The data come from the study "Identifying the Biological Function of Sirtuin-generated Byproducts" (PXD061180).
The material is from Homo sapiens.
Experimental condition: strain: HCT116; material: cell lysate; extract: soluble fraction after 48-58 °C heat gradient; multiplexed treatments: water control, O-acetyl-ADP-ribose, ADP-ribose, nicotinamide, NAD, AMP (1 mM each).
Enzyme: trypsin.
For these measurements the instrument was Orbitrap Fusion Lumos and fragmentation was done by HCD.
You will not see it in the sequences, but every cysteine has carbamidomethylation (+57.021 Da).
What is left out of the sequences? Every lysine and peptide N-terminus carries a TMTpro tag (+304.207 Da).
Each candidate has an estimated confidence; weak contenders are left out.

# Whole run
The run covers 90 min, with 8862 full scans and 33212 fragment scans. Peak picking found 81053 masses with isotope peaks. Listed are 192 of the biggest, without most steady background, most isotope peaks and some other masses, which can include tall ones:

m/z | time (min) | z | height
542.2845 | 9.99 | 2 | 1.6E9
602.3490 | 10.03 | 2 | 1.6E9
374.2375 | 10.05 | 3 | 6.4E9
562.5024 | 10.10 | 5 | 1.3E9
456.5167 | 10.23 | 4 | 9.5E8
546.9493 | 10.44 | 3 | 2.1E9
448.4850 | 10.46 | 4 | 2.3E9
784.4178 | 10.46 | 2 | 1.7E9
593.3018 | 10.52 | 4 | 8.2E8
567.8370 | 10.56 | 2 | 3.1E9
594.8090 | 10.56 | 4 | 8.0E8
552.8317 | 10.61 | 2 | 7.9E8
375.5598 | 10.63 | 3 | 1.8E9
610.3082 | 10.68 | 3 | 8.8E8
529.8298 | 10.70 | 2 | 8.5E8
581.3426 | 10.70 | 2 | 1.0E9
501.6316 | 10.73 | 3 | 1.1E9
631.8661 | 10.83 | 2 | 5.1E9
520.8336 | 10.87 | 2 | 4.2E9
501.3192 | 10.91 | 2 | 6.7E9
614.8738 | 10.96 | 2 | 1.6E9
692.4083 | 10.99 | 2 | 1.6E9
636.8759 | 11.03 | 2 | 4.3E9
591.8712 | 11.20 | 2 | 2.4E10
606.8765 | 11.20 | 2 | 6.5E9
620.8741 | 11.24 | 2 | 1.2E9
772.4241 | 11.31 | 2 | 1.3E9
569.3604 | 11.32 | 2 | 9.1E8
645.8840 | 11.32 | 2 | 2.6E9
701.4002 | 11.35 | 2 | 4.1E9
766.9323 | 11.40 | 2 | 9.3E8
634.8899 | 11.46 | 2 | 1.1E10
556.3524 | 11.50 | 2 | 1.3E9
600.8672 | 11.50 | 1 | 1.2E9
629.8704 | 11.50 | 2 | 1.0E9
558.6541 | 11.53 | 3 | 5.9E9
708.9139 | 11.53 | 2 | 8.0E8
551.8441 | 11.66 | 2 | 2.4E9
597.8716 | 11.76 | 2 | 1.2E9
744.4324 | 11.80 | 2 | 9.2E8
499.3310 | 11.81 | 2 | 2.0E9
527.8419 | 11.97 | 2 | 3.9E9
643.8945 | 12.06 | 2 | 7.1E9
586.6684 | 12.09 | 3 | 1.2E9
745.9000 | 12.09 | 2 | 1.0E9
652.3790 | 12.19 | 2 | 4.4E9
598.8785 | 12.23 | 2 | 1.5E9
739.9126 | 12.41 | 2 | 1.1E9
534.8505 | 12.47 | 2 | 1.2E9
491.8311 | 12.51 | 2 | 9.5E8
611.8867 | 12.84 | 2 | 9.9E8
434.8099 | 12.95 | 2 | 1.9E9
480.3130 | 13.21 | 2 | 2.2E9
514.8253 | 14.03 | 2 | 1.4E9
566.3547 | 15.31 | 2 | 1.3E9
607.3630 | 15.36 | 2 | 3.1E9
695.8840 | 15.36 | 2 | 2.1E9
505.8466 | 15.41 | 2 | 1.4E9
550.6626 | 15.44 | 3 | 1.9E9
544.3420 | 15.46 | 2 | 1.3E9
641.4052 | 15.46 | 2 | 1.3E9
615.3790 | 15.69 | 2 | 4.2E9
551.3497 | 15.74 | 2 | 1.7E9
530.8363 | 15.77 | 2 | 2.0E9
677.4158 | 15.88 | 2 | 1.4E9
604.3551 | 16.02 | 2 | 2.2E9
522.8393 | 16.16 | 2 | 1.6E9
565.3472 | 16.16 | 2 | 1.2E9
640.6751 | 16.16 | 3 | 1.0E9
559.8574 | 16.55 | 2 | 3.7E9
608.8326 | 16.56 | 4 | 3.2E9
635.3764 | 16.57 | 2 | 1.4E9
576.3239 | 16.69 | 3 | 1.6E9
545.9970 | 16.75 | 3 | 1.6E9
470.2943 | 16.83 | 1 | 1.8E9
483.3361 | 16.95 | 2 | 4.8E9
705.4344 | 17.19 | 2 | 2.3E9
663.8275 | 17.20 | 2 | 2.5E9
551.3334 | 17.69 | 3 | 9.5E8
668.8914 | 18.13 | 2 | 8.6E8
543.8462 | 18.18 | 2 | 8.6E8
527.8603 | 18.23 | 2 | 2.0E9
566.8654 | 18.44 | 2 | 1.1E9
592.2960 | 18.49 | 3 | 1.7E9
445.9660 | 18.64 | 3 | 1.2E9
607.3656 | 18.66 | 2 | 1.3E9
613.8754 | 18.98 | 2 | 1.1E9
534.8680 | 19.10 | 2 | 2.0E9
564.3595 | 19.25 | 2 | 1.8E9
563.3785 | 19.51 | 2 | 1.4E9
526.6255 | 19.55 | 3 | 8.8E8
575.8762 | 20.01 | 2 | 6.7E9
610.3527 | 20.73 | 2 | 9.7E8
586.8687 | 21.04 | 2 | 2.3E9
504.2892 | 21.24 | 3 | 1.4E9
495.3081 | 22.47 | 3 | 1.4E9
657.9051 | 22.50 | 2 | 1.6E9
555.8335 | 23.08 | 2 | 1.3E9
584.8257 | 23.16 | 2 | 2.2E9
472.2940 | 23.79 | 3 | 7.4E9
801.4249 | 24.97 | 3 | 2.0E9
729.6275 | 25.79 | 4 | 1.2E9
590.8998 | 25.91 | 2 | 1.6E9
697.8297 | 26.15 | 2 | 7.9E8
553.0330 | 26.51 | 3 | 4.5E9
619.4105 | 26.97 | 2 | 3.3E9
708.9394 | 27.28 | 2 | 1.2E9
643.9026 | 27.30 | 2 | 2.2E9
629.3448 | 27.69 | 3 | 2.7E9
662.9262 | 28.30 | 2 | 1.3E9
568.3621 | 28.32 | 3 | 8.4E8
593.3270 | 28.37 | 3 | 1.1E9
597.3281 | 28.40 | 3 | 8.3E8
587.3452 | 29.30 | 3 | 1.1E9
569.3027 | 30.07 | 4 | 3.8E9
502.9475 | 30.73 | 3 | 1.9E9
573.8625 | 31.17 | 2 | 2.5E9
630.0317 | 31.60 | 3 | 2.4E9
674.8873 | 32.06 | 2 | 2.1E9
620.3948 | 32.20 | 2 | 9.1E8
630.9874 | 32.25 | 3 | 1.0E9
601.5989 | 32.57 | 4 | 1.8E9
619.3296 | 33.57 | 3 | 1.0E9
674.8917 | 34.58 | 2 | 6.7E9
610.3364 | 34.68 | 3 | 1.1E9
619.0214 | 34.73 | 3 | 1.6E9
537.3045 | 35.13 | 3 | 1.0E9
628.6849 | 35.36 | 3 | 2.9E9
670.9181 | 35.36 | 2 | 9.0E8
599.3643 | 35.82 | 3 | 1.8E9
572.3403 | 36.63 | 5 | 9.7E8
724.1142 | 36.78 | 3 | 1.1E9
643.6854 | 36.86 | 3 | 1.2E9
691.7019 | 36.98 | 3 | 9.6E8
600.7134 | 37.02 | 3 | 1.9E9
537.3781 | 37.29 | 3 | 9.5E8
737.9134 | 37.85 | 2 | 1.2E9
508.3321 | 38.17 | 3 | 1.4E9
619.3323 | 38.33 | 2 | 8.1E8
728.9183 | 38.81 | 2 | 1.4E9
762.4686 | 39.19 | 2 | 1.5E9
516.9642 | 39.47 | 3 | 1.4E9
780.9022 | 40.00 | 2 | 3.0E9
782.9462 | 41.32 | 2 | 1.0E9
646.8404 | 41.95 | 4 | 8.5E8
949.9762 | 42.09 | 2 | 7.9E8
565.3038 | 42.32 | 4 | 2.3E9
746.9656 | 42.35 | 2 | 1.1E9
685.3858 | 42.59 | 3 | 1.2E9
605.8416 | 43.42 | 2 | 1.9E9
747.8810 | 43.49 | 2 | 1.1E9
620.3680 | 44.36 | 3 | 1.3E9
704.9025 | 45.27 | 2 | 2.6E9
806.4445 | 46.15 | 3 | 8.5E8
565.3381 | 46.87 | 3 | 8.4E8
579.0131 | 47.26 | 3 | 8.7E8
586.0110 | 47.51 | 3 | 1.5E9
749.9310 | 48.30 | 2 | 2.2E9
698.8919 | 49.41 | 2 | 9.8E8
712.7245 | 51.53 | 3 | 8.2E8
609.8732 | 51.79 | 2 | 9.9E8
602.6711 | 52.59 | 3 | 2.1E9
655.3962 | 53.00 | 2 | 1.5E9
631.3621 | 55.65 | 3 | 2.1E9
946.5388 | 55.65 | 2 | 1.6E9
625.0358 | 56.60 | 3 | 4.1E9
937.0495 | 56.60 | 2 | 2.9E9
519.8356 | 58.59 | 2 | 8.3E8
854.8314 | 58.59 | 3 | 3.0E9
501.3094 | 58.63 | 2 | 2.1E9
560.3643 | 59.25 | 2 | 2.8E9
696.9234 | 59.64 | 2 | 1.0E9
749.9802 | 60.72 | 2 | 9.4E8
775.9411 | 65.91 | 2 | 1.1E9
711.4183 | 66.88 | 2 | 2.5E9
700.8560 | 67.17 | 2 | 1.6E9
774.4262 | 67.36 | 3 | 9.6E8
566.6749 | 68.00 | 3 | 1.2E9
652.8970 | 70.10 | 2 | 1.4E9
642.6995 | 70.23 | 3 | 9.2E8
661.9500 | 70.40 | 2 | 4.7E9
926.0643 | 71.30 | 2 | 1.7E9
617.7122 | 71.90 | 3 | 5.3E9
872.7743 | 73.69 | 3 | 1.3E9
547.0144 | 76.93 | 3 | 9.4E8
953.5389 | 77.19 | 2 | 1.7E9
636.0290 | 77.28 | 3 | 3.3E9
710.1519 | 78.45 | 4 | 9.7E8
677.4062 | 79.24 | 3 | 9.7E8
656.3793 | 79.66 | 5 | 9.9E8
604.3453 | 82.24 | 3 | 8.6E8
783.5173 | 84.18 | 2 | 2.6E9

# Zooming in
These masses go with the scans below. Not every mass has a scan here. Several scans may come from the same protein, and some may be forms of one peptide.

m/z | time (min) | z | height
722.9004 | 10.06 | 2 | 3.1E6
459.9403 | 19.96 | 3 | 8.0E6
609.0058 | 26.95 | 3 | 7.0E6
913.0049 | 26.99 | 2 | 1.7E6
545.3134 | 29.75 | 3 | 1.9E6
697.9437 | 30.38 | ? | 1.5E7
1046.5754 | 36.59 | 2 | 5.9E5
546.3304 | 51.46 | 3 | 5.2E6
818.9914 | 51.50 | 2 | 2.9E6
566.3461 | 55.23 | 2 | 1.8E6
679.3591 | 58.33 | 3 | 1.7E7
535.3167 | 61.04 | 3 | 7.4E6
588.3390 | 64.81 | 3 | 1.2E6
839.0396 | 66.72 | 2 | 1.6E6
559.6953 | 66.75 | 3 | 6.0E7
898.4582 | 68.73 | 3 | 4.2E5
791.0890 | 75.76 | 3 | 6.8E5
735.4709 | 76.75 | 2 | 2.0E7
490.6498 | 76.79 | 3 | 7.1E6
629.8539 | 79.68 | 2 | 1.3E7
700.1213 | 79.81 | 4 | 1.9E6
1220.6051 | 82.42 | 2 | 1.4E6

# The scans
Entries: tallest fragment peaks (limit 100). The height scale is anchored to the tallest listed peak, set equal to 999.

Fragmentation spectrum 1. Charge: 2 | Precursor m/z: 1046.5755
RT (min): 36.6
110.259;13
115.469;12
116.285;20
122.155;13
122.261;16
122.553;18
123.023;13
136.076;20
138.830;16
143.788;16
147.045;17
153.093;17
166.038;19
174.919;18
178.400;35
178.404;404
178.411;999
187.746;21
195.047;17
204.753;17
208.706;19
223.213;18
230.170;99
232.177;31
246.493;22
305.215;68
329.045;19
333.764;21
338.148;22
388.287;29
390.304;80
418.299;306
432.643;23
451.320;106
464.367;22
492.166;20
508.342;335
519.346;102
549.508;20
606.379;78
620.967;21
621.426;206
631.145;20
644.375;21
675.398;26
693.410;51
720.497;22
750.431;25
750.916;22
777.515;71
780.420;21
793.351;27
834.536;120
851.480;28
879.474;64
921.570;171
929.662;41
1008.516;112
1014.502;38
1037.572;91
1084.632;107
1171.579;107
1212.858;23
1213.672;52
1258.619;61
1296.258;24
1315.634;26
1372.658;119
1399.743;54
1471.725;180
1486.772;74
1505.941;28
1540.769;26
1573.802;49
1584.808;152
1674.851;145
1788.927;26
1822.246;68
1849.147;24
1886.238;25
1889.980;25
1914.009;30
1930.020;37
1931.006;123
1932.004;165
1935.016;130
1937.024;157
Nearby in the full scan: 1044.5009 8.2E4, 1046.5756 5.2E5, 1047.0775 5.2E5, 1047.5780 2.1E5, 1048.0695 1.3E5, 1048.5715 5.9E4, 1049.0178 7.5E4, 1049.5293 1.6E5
Best match: ITSSGEEYSGGVIGK
ID confidence: very high, 99%
Other candidates: none
Protein: Protocadherin Fat 1 (FAT1, Q14517)
Fragment annotation:
136.076,imm. Y
305.215,tag ion
390.304,a1
418.299,b1
451.320,y1
508.342,y2
519.346,b2
606.379,b3
621.426,y3
675.398,b4-H2O
693.410,b4
720.497,y4
750.431,b5
777.515,y5
834.536,y6
851.480,a6
879.474,b6
921.570,y7
1008.516,b7
1037.572,p-H2O^2
1084.632,y8
1171.579,b8
1213.672,y9
1258.619,b9
1315.634,b10
1372.658,b11
1399.743,y11
1471.725,b12
1486.772,y12
1573.802,y13
1584.808,b13
1674.851,y14

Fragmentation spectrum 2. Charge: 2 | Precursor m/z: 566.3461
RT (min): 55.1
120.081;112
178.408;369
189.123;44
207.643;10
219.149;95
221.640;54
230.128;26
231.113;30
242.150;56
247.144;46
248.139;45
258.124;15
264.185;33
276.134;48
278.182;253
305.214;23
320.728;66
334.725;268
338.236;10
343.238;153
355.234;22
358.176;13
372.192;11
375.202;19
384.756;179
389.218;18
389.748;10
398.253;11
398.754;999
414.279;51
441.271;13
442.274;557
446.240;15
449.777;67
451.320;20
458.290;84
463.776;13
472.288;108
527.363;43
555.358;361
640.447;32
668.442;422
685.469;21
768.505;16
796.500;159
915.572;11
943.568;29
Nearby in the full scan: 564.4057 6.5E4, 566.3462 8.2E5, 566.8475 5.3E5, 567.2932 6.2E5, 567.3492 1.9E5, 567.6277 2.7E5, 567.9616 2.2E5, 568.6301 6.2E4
Best match: HILQFVA
ID confidence: high, 90%
Other candidates: none
Protein: ADP-ribose pyrophosphatase, mitochondrial (NUDT9, Q9BW91)
Fragment annotation:
120.081,imm. F
189.123,y2
219.149,int. FV-CO
242.150,int. LQ
247.144,int. FV
248.139,int. QF-CO
276.134,int. QF
305.214,tag ion
355.234,int. ILQ
375.202,int. QFV
389.218,int. LQF
389.748,b4-H2O^2
398.754,b4^2
414.279,a1
442.274,b1
446.240,y4-H2O
463.776,b5-NH3^2
472.288,b5^2
527.363,a2
555.358,b2
640.447,a3
668.442,b3
768.505,a4
796.500,b4
915.572,a5
943.568,b5

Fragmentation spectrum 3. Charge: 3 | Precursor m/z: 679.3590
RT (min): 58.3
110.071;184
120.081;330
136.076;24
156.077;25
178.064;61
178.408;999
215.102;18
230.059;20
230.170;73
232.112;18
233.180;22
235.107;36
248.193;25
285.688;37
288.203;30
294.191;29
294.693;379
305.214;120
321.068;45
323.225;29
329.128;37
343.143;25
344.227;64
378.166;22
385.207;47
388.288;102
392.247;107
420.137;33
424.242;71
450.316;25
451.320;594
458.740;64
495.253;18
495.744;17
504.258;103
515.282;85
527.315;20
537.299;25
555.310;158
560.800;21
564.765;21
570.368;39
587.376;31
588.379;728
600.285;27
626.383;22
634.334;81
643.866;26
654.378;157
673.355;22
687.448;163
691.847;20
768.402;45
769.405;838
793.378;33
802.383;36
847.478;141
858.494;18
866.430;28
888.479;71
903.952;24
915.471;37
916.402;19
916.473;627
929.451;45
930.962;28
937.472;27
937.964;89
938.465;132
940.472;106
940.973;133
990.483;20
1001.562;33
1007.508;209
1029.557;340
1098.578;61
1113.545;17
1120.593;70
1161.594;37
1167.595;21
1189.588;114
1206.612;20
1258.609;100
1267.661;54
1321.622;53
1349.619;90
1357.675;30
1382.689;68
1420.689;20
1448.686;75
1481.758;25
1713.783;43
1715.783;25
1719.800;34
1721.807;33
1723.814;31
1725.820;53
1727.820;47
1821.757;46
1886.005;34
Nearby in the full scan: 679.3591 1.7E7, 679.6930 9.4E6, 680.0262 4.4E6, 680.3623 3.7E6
Best match: SYVDFLCCVHK
ID confidence: very high, 99%
Other candidates: none
Protein: Protein transport protein Sec24D (SEC24D, O94855)
Fragment annotation:
110.071,imm. H
120.081,imm. F
136.076,imm. Y
215.102,int. VD
294.693,y2^2
305.214,tag ion
321.068,int. CC
344.227,y3^2
378.166,int. YVD
392.247,b1
420.137,int. CCV
424.242,y4^2
451.320,y1
495.744,y5-NH3^2
504.258,y5^2
527.315,a2
537.299,b2-H2O
555.310,b2
560.800,y6^2
570.368,y2-H2O
588.379,y2
626.383,a3
634.334,y7^2
654.378,b3
673.355,p-H2O^3
687.448,y3
691.847,y8^2
769.405,b4
793.378,b10^2
847.478,y4
888.479,a5
916.473,b5
990.483,y5-NH3
1001.562,a6
1007.508,y5
1029.557,b6
1120.593,y6
1161.594,a7
1189.588,b7
1267.661,y7
1321.622,a8
1349.619,b8
1382.689,y8
1420.689,a9
1448.686,b9
1481.758,y9

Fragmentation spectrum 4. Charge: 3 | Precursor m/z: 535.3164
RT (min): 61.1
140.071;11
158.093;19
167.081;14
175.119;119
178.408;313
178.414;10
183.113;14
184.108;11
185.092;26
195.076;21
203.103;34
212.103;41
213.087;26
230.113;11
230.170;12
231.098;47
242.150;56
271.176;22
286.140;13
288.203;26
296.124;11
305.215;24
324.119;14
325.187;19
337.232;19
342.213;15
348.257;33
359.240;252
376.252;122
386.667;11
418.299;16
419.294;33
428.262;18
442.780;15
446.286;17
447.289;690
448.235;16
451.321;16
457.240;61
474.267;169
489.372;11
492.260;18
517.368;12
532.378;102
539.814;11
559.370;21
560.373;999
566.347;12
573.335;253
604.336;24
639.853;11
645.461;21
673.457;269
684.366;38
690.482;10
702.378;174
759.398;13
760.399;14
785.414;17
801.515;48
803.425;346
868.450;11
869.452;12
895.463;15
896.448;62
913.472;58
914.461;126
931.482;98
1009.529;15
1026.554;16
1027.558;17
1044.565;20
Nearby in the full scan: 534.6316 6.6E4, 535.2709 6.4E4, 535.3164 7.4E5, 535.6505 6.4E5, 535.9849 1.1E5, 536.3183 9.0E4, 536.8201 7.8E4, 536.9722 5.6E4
Best match: AAILQTEVDALR
ID confidence: very high, 99%
Other candidates: none
Protein: ELKS/Rab6-interacting/CAST family member 1 (ERC1, Q8IUD2) (or a close relative)
Fragment annotation:
158.093,y1-NH3
175.119,y1
203.103,int. TE-CO
212.103,int. QT-H2O
213.087,int. TE-H2O
230.113,int. QT
231.098,int. TE
242.150,int. LQ
271.176,y2-NH3
286.140,int. VDA
288.203,y2
305.215,tag ion
342.213,y3-NH3
348.257,a1
359.240,y3
376.252,b1
419.294,a2
447.289,b2
457.240,y4-NH3
474.267,y4
532.378,a3
560.373,b3
573.335,y5
645.461,a4
673.457,b4
684.366,y6-H2O
702.378,y6
785.414,y7-H2O
801.515,b5
803.425,y7
913.472,y8-H2O
914.461,y8-NH3
931.482,y8
1026.554,y9-H2O
1027.558,y9-H2O isotope
1044.565,y9

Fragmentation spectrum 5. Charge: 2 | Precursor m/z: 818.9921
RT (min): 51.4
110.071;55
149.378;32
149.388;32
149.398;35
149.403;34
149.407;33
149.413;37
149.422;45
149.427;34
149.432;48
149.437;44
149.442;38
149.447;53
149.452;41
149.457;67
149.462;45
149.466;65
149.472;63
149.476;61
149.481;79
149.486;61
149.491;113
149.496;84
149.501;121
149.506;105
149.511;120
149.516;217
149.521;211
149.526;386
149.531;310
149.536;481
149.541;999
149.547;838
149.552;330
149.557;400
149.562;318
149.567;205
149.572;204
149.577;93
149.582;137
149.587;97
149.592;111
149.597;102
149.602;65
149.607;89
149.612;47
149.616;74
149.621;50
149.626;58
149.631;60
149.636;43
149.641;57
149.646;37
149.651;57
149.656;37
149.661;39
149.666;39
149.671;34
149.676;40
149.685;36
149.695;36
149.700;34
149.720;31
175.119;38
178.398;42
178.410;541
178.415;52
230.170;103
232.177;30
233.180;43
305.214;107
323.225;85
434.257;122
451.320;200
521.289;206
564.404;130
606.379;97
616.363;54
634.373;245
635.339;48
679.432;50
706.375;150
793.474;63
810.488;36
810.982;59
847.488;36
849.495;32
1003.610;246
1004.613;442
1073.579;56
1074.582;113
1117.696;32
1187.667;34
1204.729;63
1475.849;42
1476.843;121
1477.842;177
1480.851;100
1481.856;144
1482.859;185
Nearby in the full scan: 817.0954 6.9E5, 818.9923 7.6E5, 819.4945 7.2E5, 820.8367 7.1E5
Best match: ESIPLNDLK
ID confidence: high, 90%
Other candidates: none
Protein: TBC domain-containing protein kinase-like protein (TBCK, Q8TEA7)
Fragment annotation:
305.214,tag ion
434.257,b1
451.320,y1
521.289,b2
564.404,y2
606.379,a3
616.363,b3-H2O
634.373,b3
679.432,y3
793.474,y4
1003.610,y6
1073.579,b7

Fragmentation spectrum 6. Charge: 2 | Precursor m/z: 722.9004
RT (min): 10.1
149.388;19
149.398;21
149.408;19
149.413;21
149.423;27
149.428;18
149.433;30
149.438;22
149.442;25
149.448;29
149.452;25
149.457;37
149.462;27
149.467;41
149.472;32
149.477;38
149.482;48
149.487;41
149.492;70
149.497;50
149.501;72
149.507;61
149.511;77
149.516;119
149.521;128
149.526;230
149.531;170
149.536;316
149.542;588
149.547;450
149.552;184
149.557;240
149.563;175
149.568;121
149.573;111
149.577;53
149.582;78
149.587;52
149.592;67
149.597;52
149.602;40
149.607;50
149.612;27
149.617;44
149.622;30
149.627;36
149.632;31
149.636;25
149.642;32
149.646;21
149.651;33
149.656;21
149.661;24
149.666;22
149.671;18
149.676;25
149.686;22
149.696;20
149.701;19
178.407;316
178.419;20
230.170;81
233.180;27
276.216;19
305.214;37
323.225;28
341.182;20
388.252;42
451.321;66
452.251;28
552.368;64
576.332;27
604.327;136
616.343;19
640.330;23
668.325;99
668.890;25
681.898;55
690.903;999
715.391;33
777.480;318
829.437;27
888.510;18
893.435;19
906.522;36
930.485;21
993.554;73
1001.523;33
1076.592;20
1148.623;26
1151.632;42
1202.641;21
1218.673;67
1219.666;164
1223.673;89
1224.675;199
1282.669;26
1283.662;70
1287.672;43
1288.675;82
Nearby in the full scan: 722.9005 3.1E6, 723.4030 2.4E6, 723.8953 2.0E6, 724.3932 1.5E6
Best match: M(ox)SEPQTK
ID confidence: moderate, 65%
Other candidates: none
Protein: Protocadherin Fat 1 (FAT1, Q14517), if the peptide is right
Fragment annotation:
305.214,tag ion
451.321,y1
452.251,b1
552.368,y2
604.327,b3-CH4SO
640.330,a3
668.325,b3
690.903,p-CH4SO^2
777.480,y4
829.437,b5-CH4SO
888.510,y5-H2O
893.435,b5
906.522,y5
930.485,b6-CH4SO
993.554,y6

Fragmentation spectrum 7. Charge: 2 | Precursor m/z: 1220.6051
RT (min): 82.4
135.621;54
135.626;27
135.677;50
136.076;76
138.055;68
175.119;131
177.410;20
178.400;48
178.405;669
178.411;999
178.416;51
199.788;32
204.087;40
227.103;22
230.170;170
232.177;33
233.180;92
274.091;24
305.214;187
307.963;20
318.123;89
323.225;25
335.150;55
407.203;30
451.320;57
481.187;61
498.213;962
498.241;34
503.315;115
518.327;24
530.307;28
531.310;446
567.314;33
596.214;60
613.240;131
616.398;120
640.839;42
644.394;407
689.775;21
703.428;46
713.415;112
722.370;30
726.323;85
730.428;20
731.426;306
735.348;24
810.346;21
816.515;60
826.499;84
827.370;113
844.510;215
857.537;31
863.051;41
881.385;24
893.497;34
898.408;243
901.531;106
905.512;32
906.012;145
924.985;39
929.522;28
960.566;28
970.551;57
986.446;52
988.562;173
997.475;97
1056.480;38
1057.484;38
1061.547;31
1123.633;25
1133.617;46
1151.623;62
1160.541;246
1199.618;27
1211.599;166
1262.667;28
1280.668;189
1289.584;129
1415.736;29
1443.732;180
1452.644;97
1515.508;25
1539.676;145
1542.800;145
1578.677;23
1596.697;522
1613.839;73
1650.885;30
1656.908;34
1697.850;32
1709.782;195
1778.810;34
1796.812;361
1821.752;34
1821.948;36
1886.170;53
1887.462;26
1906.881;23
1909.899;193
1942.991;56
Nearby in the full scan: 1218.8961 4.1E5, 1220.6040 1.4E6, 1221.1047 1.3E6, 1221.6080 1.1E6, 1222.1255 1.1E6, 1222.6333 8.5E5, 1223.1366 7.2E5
Best match: PELSLGSYEYVATLDYCR
ID confidence: very high, 99%
Other candidates: none
Protein: Protein transport protein Sec24D (SEC24D, O94855)
Fragment annotation:
136.076,imm. Y
175.119,y1
305.214,tag ion
318.123,y2-NH3
335.150,y2
481.187,y3-NH3
498.213,y3
503.315,a2
531.310,b2
596.214,y4-NH3
613.240,y4
616.398,a3
644.394,b3
703.428,a4
713.415,b4-H2O
726.323,y5
731.426,b4
810.346,y6-NH3
816.515,a5
826.499,b5-H2O
827.370,y6
844.510,b5
881.385,y7-NH3
898.408,y7
901.531,b6
960.566,a7
970.551,b7-H2O
988.562,b7
997.475,y8
1123.633,a8
1133.617,b8-H2O
1151.623,b8
1160.541,y9
1211.599,p-H2O^2
1262.667,b9-H2O
1280.668,b9
1289.584,y10
1415.736,a10
1443.732,b10
1452.644,y11
1539.676,y12
1542.800,b11
1578.677,y13-H2O
1596.697,y13
1613.839,b12
1709.782,y14
1778.810,y15-H2O
1796.812,y15
1909.899,y16
1942.991,b15

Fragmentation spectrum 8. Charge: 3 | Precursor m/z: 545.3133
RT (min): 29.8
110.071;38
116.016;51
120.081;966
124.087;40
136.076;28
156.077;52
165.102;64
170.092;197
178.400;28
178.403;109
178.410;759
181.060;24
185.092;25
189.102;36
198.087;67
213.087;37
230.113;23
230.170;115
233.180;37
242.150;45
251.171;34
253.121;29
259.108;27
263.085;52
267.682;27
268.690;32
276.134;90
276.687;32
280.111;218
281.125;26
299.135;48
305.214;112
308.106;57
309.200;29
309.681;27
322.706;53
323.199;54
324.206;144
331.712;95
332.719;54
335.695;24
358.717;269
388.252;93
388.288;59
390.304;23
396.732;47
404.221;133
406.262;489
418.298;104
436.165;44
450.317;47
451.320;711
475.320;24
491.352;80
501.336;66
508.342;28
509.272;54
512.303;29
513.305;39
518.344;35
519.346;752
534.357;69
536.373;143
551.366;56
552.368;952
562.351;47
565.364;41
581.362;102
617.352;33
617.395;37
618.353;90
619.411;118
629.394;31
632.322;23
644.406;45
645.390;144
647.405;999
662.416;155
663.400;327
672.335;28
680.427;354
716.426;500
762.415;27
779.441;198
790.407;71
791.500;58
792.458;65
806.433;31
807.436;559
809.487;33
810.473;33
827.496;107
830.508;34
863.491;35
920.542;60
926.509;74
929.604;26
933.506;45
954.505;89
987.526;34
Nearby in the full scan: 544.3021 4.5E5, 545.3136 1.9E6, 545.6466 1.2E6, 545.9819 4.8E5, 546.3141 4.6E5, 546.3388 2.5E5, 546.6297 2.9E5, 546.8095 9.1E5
Best match: TLQCFQTK
ID confidence: very high, 99%
Other candidates: none
Protein: BRCA2-interacting transcriptional repressor EMSY (EMSY, Q7Z589)
Fragment annotation:
120.081,imm. F
230.113,int. QT
242.150,int. LQ
267.682,y2-H2O^2
276.134,int. FQ
276.687,y2^2
280.111,int. CF-CO
305.214,tag ion
308.106,int. CF
331.712,y3-H2O^2
406.262,b1
436.165,int. QCF
451.320,y1
491.352,a2
501.336,b2-H2O
519.346,b2
534.357,y2-H2O
552.368,y2
619.411,a3
629.394,b3-H2O
647.405,b3
662.416,y3-H2O
663.400,y3-NH3
680.427,y3
779.441,a4
790.407,b4-NH3
807.436,b4
809.487,y4-H2O
810.473,y4-NH3
827.496,y4
926.509,a5
954.505,b5
987.526,y5

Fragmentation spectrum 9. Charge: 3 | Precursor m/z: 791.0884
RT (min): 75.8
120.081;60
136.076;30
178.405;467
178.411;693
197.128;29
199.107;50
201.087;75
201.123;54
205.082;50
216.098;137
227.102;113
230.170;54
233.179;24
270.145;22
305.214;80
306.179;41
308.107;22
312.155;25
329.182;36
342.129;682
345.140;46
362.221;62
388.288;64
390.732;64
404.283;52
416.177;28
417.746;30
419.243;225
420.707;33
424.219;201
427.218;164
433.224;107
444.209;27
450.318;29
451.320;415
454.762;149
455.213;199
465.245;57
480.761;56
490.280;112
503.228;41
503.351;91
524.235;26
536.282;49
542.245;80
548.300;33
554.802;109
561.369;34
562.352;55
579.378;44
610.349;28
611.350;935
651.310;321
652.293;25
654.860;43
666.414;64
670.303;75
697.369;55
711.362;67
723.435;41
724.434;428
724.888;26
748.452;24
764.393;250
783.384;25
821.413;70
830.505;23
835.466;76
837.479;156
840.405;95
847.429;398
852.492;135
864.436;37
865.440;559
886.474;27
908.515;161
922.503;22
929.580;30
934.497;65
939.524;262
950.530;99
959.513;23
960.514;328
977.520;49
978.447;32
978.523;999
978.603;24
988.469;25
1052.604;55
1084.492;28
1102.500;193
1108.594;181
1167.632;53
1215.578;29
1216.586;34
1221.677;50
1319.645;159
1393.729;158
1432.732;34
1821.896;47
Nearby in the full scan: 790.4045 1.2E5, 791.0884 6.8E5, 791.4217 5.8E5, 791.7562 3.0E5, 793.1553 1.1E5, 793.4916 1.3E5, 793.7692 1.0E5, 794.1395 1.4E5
Best match: CADLTLPEDISQLCK
ID confidence: very high, 99%
Other candidates: none
Protein: TBC domain-containing protein kinase-like protein (TBCK, Q8TEA7)
Fragment annotation:
199.107,int. PE-CO
201.123,int. IS
216.098,int. SQ
227.102,int. PE
305.214,tag ion
306.179,y2^2
329.182,int. ISQ
342.129,int. PED
444.209,int. DISQ
451.320,y1
455.213,int. LPED
465.245,b1
536.282,b2
542.245,int. PEDIS
611.350,y2
651.310,b3
670.303,int. PEDISQ
697.369,y9^2
724.434,y3
764.393,b4
835.466,y4-NH3
847.429,b5-H2O
852.492,y4
865.440,b5
922.503,y5-NH3
939.524,y5
950.530,a6
960.514,b6-H2O
978.523,b6
1052.604,y6
1167.632,y7
1319.645,b9
1393.729,y9
1432.732,b10

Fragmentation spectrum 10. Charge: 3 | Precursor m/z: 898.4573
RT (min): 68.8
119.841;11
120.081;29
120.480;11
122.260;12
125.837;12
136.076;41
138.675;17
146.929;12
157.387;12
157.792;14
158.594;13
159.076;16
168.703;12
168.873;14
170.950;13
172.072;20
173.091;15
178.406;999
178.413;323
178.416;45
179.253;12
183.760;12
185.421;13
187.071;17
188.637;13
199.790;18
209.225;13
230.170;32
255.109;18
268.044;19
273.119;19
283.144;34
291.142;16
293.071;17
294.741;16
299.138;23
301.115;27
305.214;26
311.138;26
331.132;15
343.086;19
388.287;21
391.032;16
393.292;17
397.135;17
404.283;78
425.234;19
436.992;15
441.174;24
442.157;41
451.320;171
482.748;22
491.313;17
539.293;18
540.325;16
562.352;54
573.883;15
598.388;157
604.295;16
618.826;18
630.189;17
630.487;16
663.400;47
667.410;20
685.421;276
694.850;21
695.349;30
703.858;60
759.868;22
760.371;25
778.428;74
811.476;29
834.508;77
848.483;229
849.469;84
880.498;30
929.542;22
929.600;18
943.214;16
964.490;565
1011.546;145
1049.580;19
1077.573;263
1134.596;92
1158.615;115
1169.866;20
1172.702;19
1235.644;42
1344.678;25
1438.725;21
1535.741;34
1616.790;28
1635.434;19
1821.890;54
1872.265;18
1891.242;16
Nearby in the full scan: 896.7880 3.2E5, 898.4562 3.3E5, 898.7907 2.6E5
Best match: VSATDADIGTNGEFYYSFK
ID confidence: very high, 99%
Other candidates: none
Protein: Protocadherin Fat 1 (FAT1, Q14517)
Fragment annotation:
120.081,imm. F
136.076,imm. Y
159.076,int. SA
172.072,int. NG
173.091,int. AT
187.071,int. DA
255.109,int. GTN-H2O
273.119,int. GTN
283.144,int. FY-CO
301.115,int. NGE
305.214,tag ion
311.138,int. FY
404.283,b1
451.320,y1
491.313,b2
562.352,b3
598.388,y2
663.400,b4
667.410,y3-H2O
685.421,y3
778.428,b5
848.483,y4
849.469,b6
964.490,b7
1011.546,y5
1049.580,a8
1077.573,b8
1134.596,b9
1158.615,y6
1235.644,b10
1344.678,y8
1535.741,b13
1616.790,y11

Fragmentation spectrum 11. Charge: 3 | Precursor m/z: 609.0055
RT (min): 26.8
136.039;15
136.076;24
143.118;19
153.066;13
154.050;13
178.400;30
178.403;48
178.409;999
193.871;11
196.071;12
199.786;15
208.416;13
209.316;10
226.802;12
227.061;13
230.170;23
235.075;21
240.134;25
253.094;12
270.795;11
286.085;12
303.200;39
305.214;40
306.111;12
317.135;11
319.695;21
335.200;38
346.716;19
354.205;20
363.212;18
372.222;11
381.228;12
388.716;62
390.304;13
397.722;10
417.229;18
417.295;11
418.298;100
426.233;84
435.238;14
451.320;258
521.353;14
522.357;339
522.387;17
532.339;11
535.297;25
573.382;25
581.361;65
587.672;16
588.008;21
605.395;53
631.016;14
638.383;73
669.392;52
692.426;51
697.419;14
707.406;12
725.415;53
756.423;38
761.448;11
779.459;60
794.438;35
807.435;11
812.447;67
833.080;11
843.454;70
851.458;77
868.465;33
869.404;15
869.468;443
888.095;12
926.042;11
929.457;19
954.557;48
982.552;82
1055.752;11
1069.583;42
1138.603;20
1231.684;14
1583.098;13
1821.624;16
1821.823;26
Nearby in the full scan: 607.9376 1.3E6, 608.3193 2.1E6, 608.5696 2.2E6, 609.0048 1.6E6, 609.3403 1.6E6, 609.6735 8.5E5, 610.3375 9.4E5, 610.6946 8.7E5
Best match: LYGSSGISSM(ox)AK
ID confidence: very high, 99%
Other candidates: none
Protein: Protocadherin Fat 1 (FAT1, Q14517)
Fragment annotation:
136.076,imm. Y
235.075,int. SM(ox)
303.200,y3-CH4SO^2
305.214,tag ion
306.111,int. SM(ox)A
335.200,y3^2
390.304,a1
418.298,b1
451.320,y1
522.357,y2
581.361,b2
587.672,p-CH4SO^3
588.008,p-CH4SO^3 isotope
605.395,y3-CH4SO
638.383,b3
669.392,y3
692.426,y4-CH4SO
697.419,a4
707.406,b4-H2O
725.415,b4
756.423,y4
779.459,y5-CH4SO
794.438,b5-H2O
812.447,b5
843.454,y5
851.458,b6-H2O
869.468,b6
954.557,a7
982.552,b7
1069.583,b8
1138.603,b9-H2O

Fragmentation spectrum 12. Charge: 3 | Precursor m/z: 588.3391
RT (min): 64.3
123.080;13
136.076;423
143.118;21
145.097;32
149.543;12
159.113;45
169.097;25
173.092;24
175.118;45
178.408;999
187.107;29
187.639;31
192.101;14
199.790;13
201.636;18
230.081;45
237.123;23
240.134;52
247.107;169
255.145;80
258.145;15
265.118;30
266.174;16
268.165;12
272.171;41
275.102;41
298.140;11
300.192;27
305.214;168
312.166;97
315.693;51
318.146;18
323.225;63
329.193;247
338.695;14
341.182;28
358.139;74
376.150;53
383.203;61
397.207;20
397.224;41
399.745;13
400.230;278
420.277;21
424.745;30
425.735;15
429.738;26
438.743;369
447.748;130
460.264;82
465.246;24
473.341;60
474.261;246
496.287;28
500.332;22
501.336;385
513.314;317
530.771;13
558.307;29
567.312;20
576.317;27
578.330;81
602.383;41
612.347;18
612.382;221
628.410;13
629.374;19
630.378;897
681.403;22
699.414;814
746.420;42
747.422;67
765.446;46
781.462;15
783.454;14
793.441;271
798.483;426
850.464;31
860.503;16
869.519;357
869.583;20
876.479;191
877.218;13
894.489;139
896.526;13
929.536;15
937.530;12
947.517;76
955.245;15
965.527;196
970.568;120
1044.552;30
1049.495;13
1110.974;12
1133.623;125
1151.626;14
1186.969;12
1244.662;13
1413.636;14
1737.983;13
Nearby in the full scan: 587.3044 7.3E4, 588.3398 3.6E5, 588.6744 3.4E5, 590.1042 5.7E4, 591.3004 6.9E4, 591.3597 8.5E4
Best match: PVEYTAVSVLAGPR
ID confidence: very high, 99%
Other candidates: none
Protein: ADP-ribose pyrophosphatase, mitochondrial (NUDT9, Q9BW91)
Fragment annotation:
136.076,imm. Y
145.097,int. TA-CO
159.113,int. VS-CO
169.097,int. VS-H2O
173.092,int. TA
175.118,y1
187.107,int. VS
237.123,int. YT-CO
240.134,int. AVS-H2O
247.107,int. YT-H2O
255.145,y2-NH3
258.145,int. AVS
265.118,int. YT
272.171,y2
300.192,int. SVL
305.214,tag ion
312.166,y3-NH3
329.193,y3
383.203,y4-NH3
399.745,y8^2
400.230,y4
473.341,a2
496.287,y5-NH3
501.336,b2
513.314,y5
602.383,a3
612.382,y6
630.378,b3
681.403,y7-H2O
699.414,y7
765.446,a4
781.462,y8-NH3
793.441,b4
798.483,y8
869.519,y9
876.479,b5-H2O
894.489,b5
937.530,a6
947.517,b6-H2O
965.527,b6
970.568,y10
1133.623,y11
1151.626,b8
1244.662,y12-H2O

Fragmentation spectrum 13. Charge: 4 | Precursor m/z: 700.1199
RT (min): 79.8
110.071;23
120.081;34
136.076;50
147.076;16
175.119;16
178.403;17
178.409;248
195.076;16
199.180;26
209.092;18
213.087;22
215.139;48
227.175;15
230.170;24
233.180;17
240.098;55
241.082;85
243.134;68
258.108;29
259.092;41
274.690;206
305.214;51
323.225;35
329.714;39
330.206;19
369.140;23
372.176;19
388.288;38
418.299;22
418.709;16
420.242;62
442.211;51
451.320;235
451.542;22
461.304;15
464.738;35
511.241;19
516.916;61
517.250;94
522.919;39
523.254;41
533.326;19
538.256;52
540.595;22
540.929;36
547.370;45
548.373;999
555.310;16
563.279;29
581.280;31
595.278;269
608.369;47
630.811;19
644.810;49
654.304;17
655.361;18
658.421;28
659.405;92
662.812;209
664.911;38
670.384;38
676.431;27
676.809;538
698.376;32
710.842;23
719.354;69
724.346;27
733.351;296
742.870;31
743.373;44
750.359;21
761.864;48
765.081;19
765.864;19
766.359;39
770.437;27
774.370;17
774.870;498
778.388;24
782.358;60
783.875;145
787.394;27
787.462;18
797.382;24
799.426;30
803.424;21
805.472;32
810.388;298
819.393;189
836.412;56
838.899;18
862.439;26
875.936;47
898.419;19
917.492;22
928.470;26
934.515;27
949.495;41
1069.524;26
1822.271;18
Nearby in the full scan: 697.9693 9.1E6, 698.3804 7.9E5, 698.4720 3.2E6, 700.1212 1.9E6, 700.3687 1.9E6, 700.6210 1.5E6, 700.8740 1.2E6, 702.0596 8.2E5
Best match: DLHEEM(ox)NYITAIIEEQPK
ID confidence: very high, 99%
Other candidates: none
Protein: Protein farnesyltransferase/geranylgeranyltransferase type-1 subunit alpha (FNTA, P49354)
Fragment annotation:
110.071,imm. H
136.076,imm. Y
199.180,int. II-CO
215.139,int. IT
227.175,int. II
240.098,int. EQ-H2O
241.082,int. EE-H2O
243.134,int. IE
258.108,int. EQ
259.092,int. EE
274.690,y2^2
305.214,tag ion
330.206,y3-NH3^2
372.176,int. IEE
420.242,b1
451.320,y1
464.738,b5^2
533.326,b2
538.256,b6^2
548.373,y2
595.278,b7^2
658.421,y3-H2O
659.405,y3-NH3
670.384,b3
676.431,y3
676.809,b8^2
724.346,b9-H2O^2
733.351,b9^2
774.870,b10-H2O^2
783.875,b10^2
787.462,y4-H2O
799.426,b4
805.472,y4
810.388,b11-H2O^2
819.393,b11^2
875.936,b12^2
917.492,y5-NH3
928.470,b5
934.515,y5

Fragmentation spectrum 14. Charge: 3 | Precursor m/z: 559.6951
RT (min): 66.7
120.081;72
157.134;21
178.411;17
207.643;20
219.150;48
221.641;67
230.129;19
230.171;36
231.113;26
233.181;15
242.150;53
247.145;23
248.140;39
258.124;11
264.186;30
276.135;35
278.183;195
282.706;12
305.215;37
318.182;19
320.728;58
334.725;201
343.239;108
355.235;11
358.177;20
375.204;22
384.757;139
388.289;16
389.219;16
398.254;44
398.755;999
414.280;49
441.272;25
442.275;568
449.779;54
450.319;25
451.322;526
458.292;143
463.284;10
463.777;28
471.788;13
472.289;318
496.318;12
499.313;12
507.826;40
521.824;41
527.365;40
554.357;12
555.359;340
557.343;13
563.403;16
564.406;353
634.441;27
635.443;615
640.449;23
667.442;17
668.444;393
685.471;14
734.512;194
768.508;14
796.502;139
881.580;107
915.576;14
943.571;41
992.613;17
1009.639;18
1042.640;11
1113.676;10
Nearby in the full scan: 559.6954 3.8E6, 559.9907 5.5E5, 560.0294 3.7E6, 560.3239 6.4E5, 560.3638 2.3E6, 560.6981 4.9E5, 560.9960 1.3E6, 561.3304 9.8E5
Relative to scan 2, the neutral mass is about 545.39 Da heavier. Shared peaks include scan 2's b1, b2, b3, b4, b4^2, b5 and b5^2. Moved by the same mass: that scan's y2 to 734.512 (y4 here).
Best match: HILQFVAIK
ID confidence: very high, 99%
Other candidates: none
Protein: ADP-ribose pyrophosphatase, mitochondrial (NUDT9, Q9BW91)
Fragment annotation:
120.081,imm. F
219.150,int. FV-CO
221.641,b1^2
242.150,int. LQ
247.145,int. FV
248.140,int. QF-CO
276.135,int. QF
278.183,b2^2
282.706,y2^2
305.215,tag ion
318.182,int. FVA
334.725,b3^2
355.235,int. ILQ
375.204,int. QFV
389.219,int. LQF
398.755,b4^2
414.280,a1
442.275,b1
451.322,y1
463.284,b5-H2O^2
463.777,b5-NH3^2
472.289,b5^2
521.824,b6^2
527.365,a2
555.359,b2
557.343,b7^2
564.406,y2
635.443,y3
640.449,a3
668.444,b3
734.512,y4
768.508,a4
796.502,b4
881.580,y5
915.576,a5
943.571,b5
992.613,y6-NH3
1009.639,y6
1042.640,b6
1113.676,b7

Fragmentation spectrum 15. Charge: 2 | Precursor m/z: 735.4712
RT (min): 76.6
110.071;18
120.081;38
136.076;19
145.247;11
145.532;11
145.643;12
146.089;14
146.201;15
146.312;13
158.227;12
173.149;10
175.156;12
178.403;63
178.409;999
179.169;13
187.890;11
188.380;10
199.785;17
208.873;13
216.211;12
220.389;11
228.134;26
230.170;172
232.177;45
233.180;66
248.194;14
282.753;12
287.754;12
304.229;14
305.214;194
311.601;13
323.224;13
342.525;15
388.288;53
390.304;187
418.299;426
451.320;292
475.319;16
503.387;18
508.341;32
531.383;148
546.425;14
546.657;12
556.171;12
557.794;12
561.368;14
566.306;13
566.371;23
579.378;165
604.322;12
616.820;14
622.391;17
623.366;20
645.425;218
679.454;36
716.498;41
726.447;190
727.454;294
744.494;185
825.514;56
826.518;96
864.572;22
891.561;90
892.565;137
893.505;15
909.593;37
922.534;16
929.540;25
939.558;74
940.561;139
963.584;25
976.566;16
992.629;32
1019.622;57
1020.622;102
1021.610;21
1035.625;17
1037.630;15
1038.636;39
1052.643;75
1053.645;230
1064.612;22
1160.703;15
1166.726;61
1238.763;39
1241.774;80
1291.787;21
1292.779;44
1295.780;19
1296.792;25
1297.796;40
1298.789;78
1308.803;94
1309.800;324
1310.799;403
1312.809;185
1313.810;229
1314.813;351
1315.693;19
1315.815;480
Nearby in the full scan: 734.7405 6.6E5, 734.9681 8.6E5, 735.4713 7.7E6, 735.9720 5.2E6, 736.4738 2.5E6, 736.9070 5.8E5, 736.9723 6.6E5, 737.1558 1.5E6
Best match: ILNVFQK
ID confidence: very high, 99%
Other candidates: none
Protein: Protocadherin Fat 1 (FAT1, Q14517)
Fragment annotation:
120.081,imm. F
305.214,tag ion
390.304,a1
418.299,b1
451.320,y1
503.387,a2
531.383,b2
561.368,y2-H2O
579.378,y2
645.425,b3
716.498,a4
726.447,y3
744.494,b4
825.514,y4
891.561,b5
922.534,y5-NH3
939.558,y5
1019.622,b6
1035.625,y6-NH3
1052.643,y6

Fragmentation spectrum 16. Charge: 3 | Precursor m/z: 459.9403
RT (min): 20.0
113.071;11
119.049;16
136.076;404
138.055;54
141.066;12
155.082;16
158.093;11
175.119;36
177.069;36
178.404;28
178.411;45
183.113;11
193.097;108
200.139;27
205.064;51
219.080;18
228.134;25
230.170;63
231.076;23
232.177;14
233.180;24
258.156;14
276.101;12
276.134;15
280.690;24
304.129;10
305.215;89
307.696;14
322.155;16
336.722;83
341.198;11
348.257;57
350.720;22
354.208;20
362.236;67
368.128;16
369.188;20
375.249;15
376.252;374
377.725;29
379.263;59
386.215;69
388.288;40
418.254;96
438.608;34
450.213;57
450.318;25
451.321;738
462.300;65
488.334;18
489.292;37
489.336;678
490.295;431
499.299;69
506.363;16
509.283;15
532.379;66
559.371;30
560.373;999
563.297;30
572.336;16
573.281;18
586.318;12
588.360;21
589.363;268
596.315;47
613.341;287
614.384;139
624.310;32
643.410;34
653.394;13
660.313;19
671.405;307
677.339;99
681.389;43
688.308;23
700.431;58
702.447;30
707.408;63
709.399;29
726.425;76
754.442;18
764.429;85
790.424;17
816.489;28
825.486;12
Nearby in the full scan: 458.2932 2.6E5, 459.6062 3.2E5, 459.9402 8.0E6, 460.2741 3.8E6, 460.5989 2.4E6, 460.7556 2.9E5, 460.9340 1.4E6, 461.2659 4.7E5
Best match: ALAM(ox)GYK
ID confidence: very high, 99%
Other candidates: none
Protein: Trifunctional enzyme subunit beta, mitochondrial (HADHB, P55084)
Fragment annotation:
136.076,imm. Y
177.069,int. M(ox)G-CO
205.064,int. M(ox)G
219.080,int. AM(ox)
276.101,int. AM(ox)G
305.215,tag ion
307.696,y2^2
348.257,a1
368.128,int. M(ox)GY
376.252,b1
438.608,p-CH4SO^3
451.321,y1
489.336,b2
532.379,a3
560.373,b3
614.384,y2
643.410,b4-CH4SO
653.394,y3-H2O
671.405,y3
700.431,b5-CH4SO
707.408,b4
754.442,y4-CH4SO
764.429,b5

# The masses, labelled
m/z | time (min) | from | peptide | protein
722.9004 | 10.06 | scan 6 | M(ox)SEPQTK (uncertain) | FAT1, if the peptide is right
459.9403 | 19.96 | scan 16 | ALAM(ox)GYK | HADHB
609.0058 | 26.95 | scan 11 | LYGSSGISSM(ox)AK | FAT1
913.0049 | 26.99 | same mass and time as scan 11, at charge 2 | LYGSSGISSM(ox)AK | FAT1
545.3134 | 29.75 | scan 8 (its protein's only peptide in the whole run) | TLQCFQTK | EMSY (rests on one peptide)
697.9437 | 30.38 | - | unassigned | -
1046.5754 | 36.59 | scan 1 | ITSSGEEYSGGVIGK | FAT1
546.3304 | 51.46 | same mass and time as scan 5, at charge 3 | ESIPLNDLK | TBCK
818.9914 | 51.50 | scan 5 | ESIPLNDLK | TBCK
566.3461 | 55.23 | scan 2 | HILQFVA | NUDT9
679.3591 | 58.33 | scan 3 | SYVDFLCCVHK | SEC24D
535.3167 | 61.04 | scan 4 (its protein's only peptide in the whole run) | AAILQTEVDALR | ERC1 (or a close relative) (rests on one peptide)
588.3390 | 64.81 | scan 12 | PVEYTAVSVLAGPR | NUDT9
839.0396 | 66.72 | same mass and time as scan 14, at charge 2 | HILQFVAIK | NUDT9
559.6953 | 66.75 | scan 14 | HILQFVAIK | NUDT9
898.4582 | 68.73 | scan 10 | VSATDADIGTNGEFYYSFK | FAT1
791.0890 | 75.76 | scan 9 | CADLTLPEDISQLCK | TBCK
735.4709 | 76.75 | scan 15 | ILNVFQK | FAT1
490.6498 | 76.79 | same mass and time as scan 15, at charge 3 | ILNVFQK | FAT1
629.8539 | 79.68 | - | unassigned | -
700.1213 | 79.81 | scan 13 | DLHEEM(ox)NYITAIIEEQPK | FNTA
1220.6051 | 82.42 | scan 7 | PELSLGSYEYVATLDYCR | SEC24D

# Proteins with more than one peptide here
- Scans 1, 10, 11 and 15: 4 peptides of Protocadherin Fat 1 (FAT1, Q14517). These scans cover residues 171-189, 231-242, 3552-3566 and 3730-3736 of its 4588 residues. Scan 6 may belong here too.
- Scans 2, 12 and 14: 3 peptides of ADP-ribose pyrophosphatase, mitochondrial (NUDT9, Q9BW91). These scans cover residues 96-109 and 195-203 of its 350 residues.
- Scans 3 and 7: 2 peptides of Protein transport protein Sec24D (SEC24D, O94855). These scans cover residues 415-432 and 1015-1025 of its 1032 residues.
- Scans 5 and 9: 2 peptides of TBC domain-containing protein kinase-like protein (TBCK, Q8TEA7). These scans cover residues 296-310 and 748-756 of its 893 residues.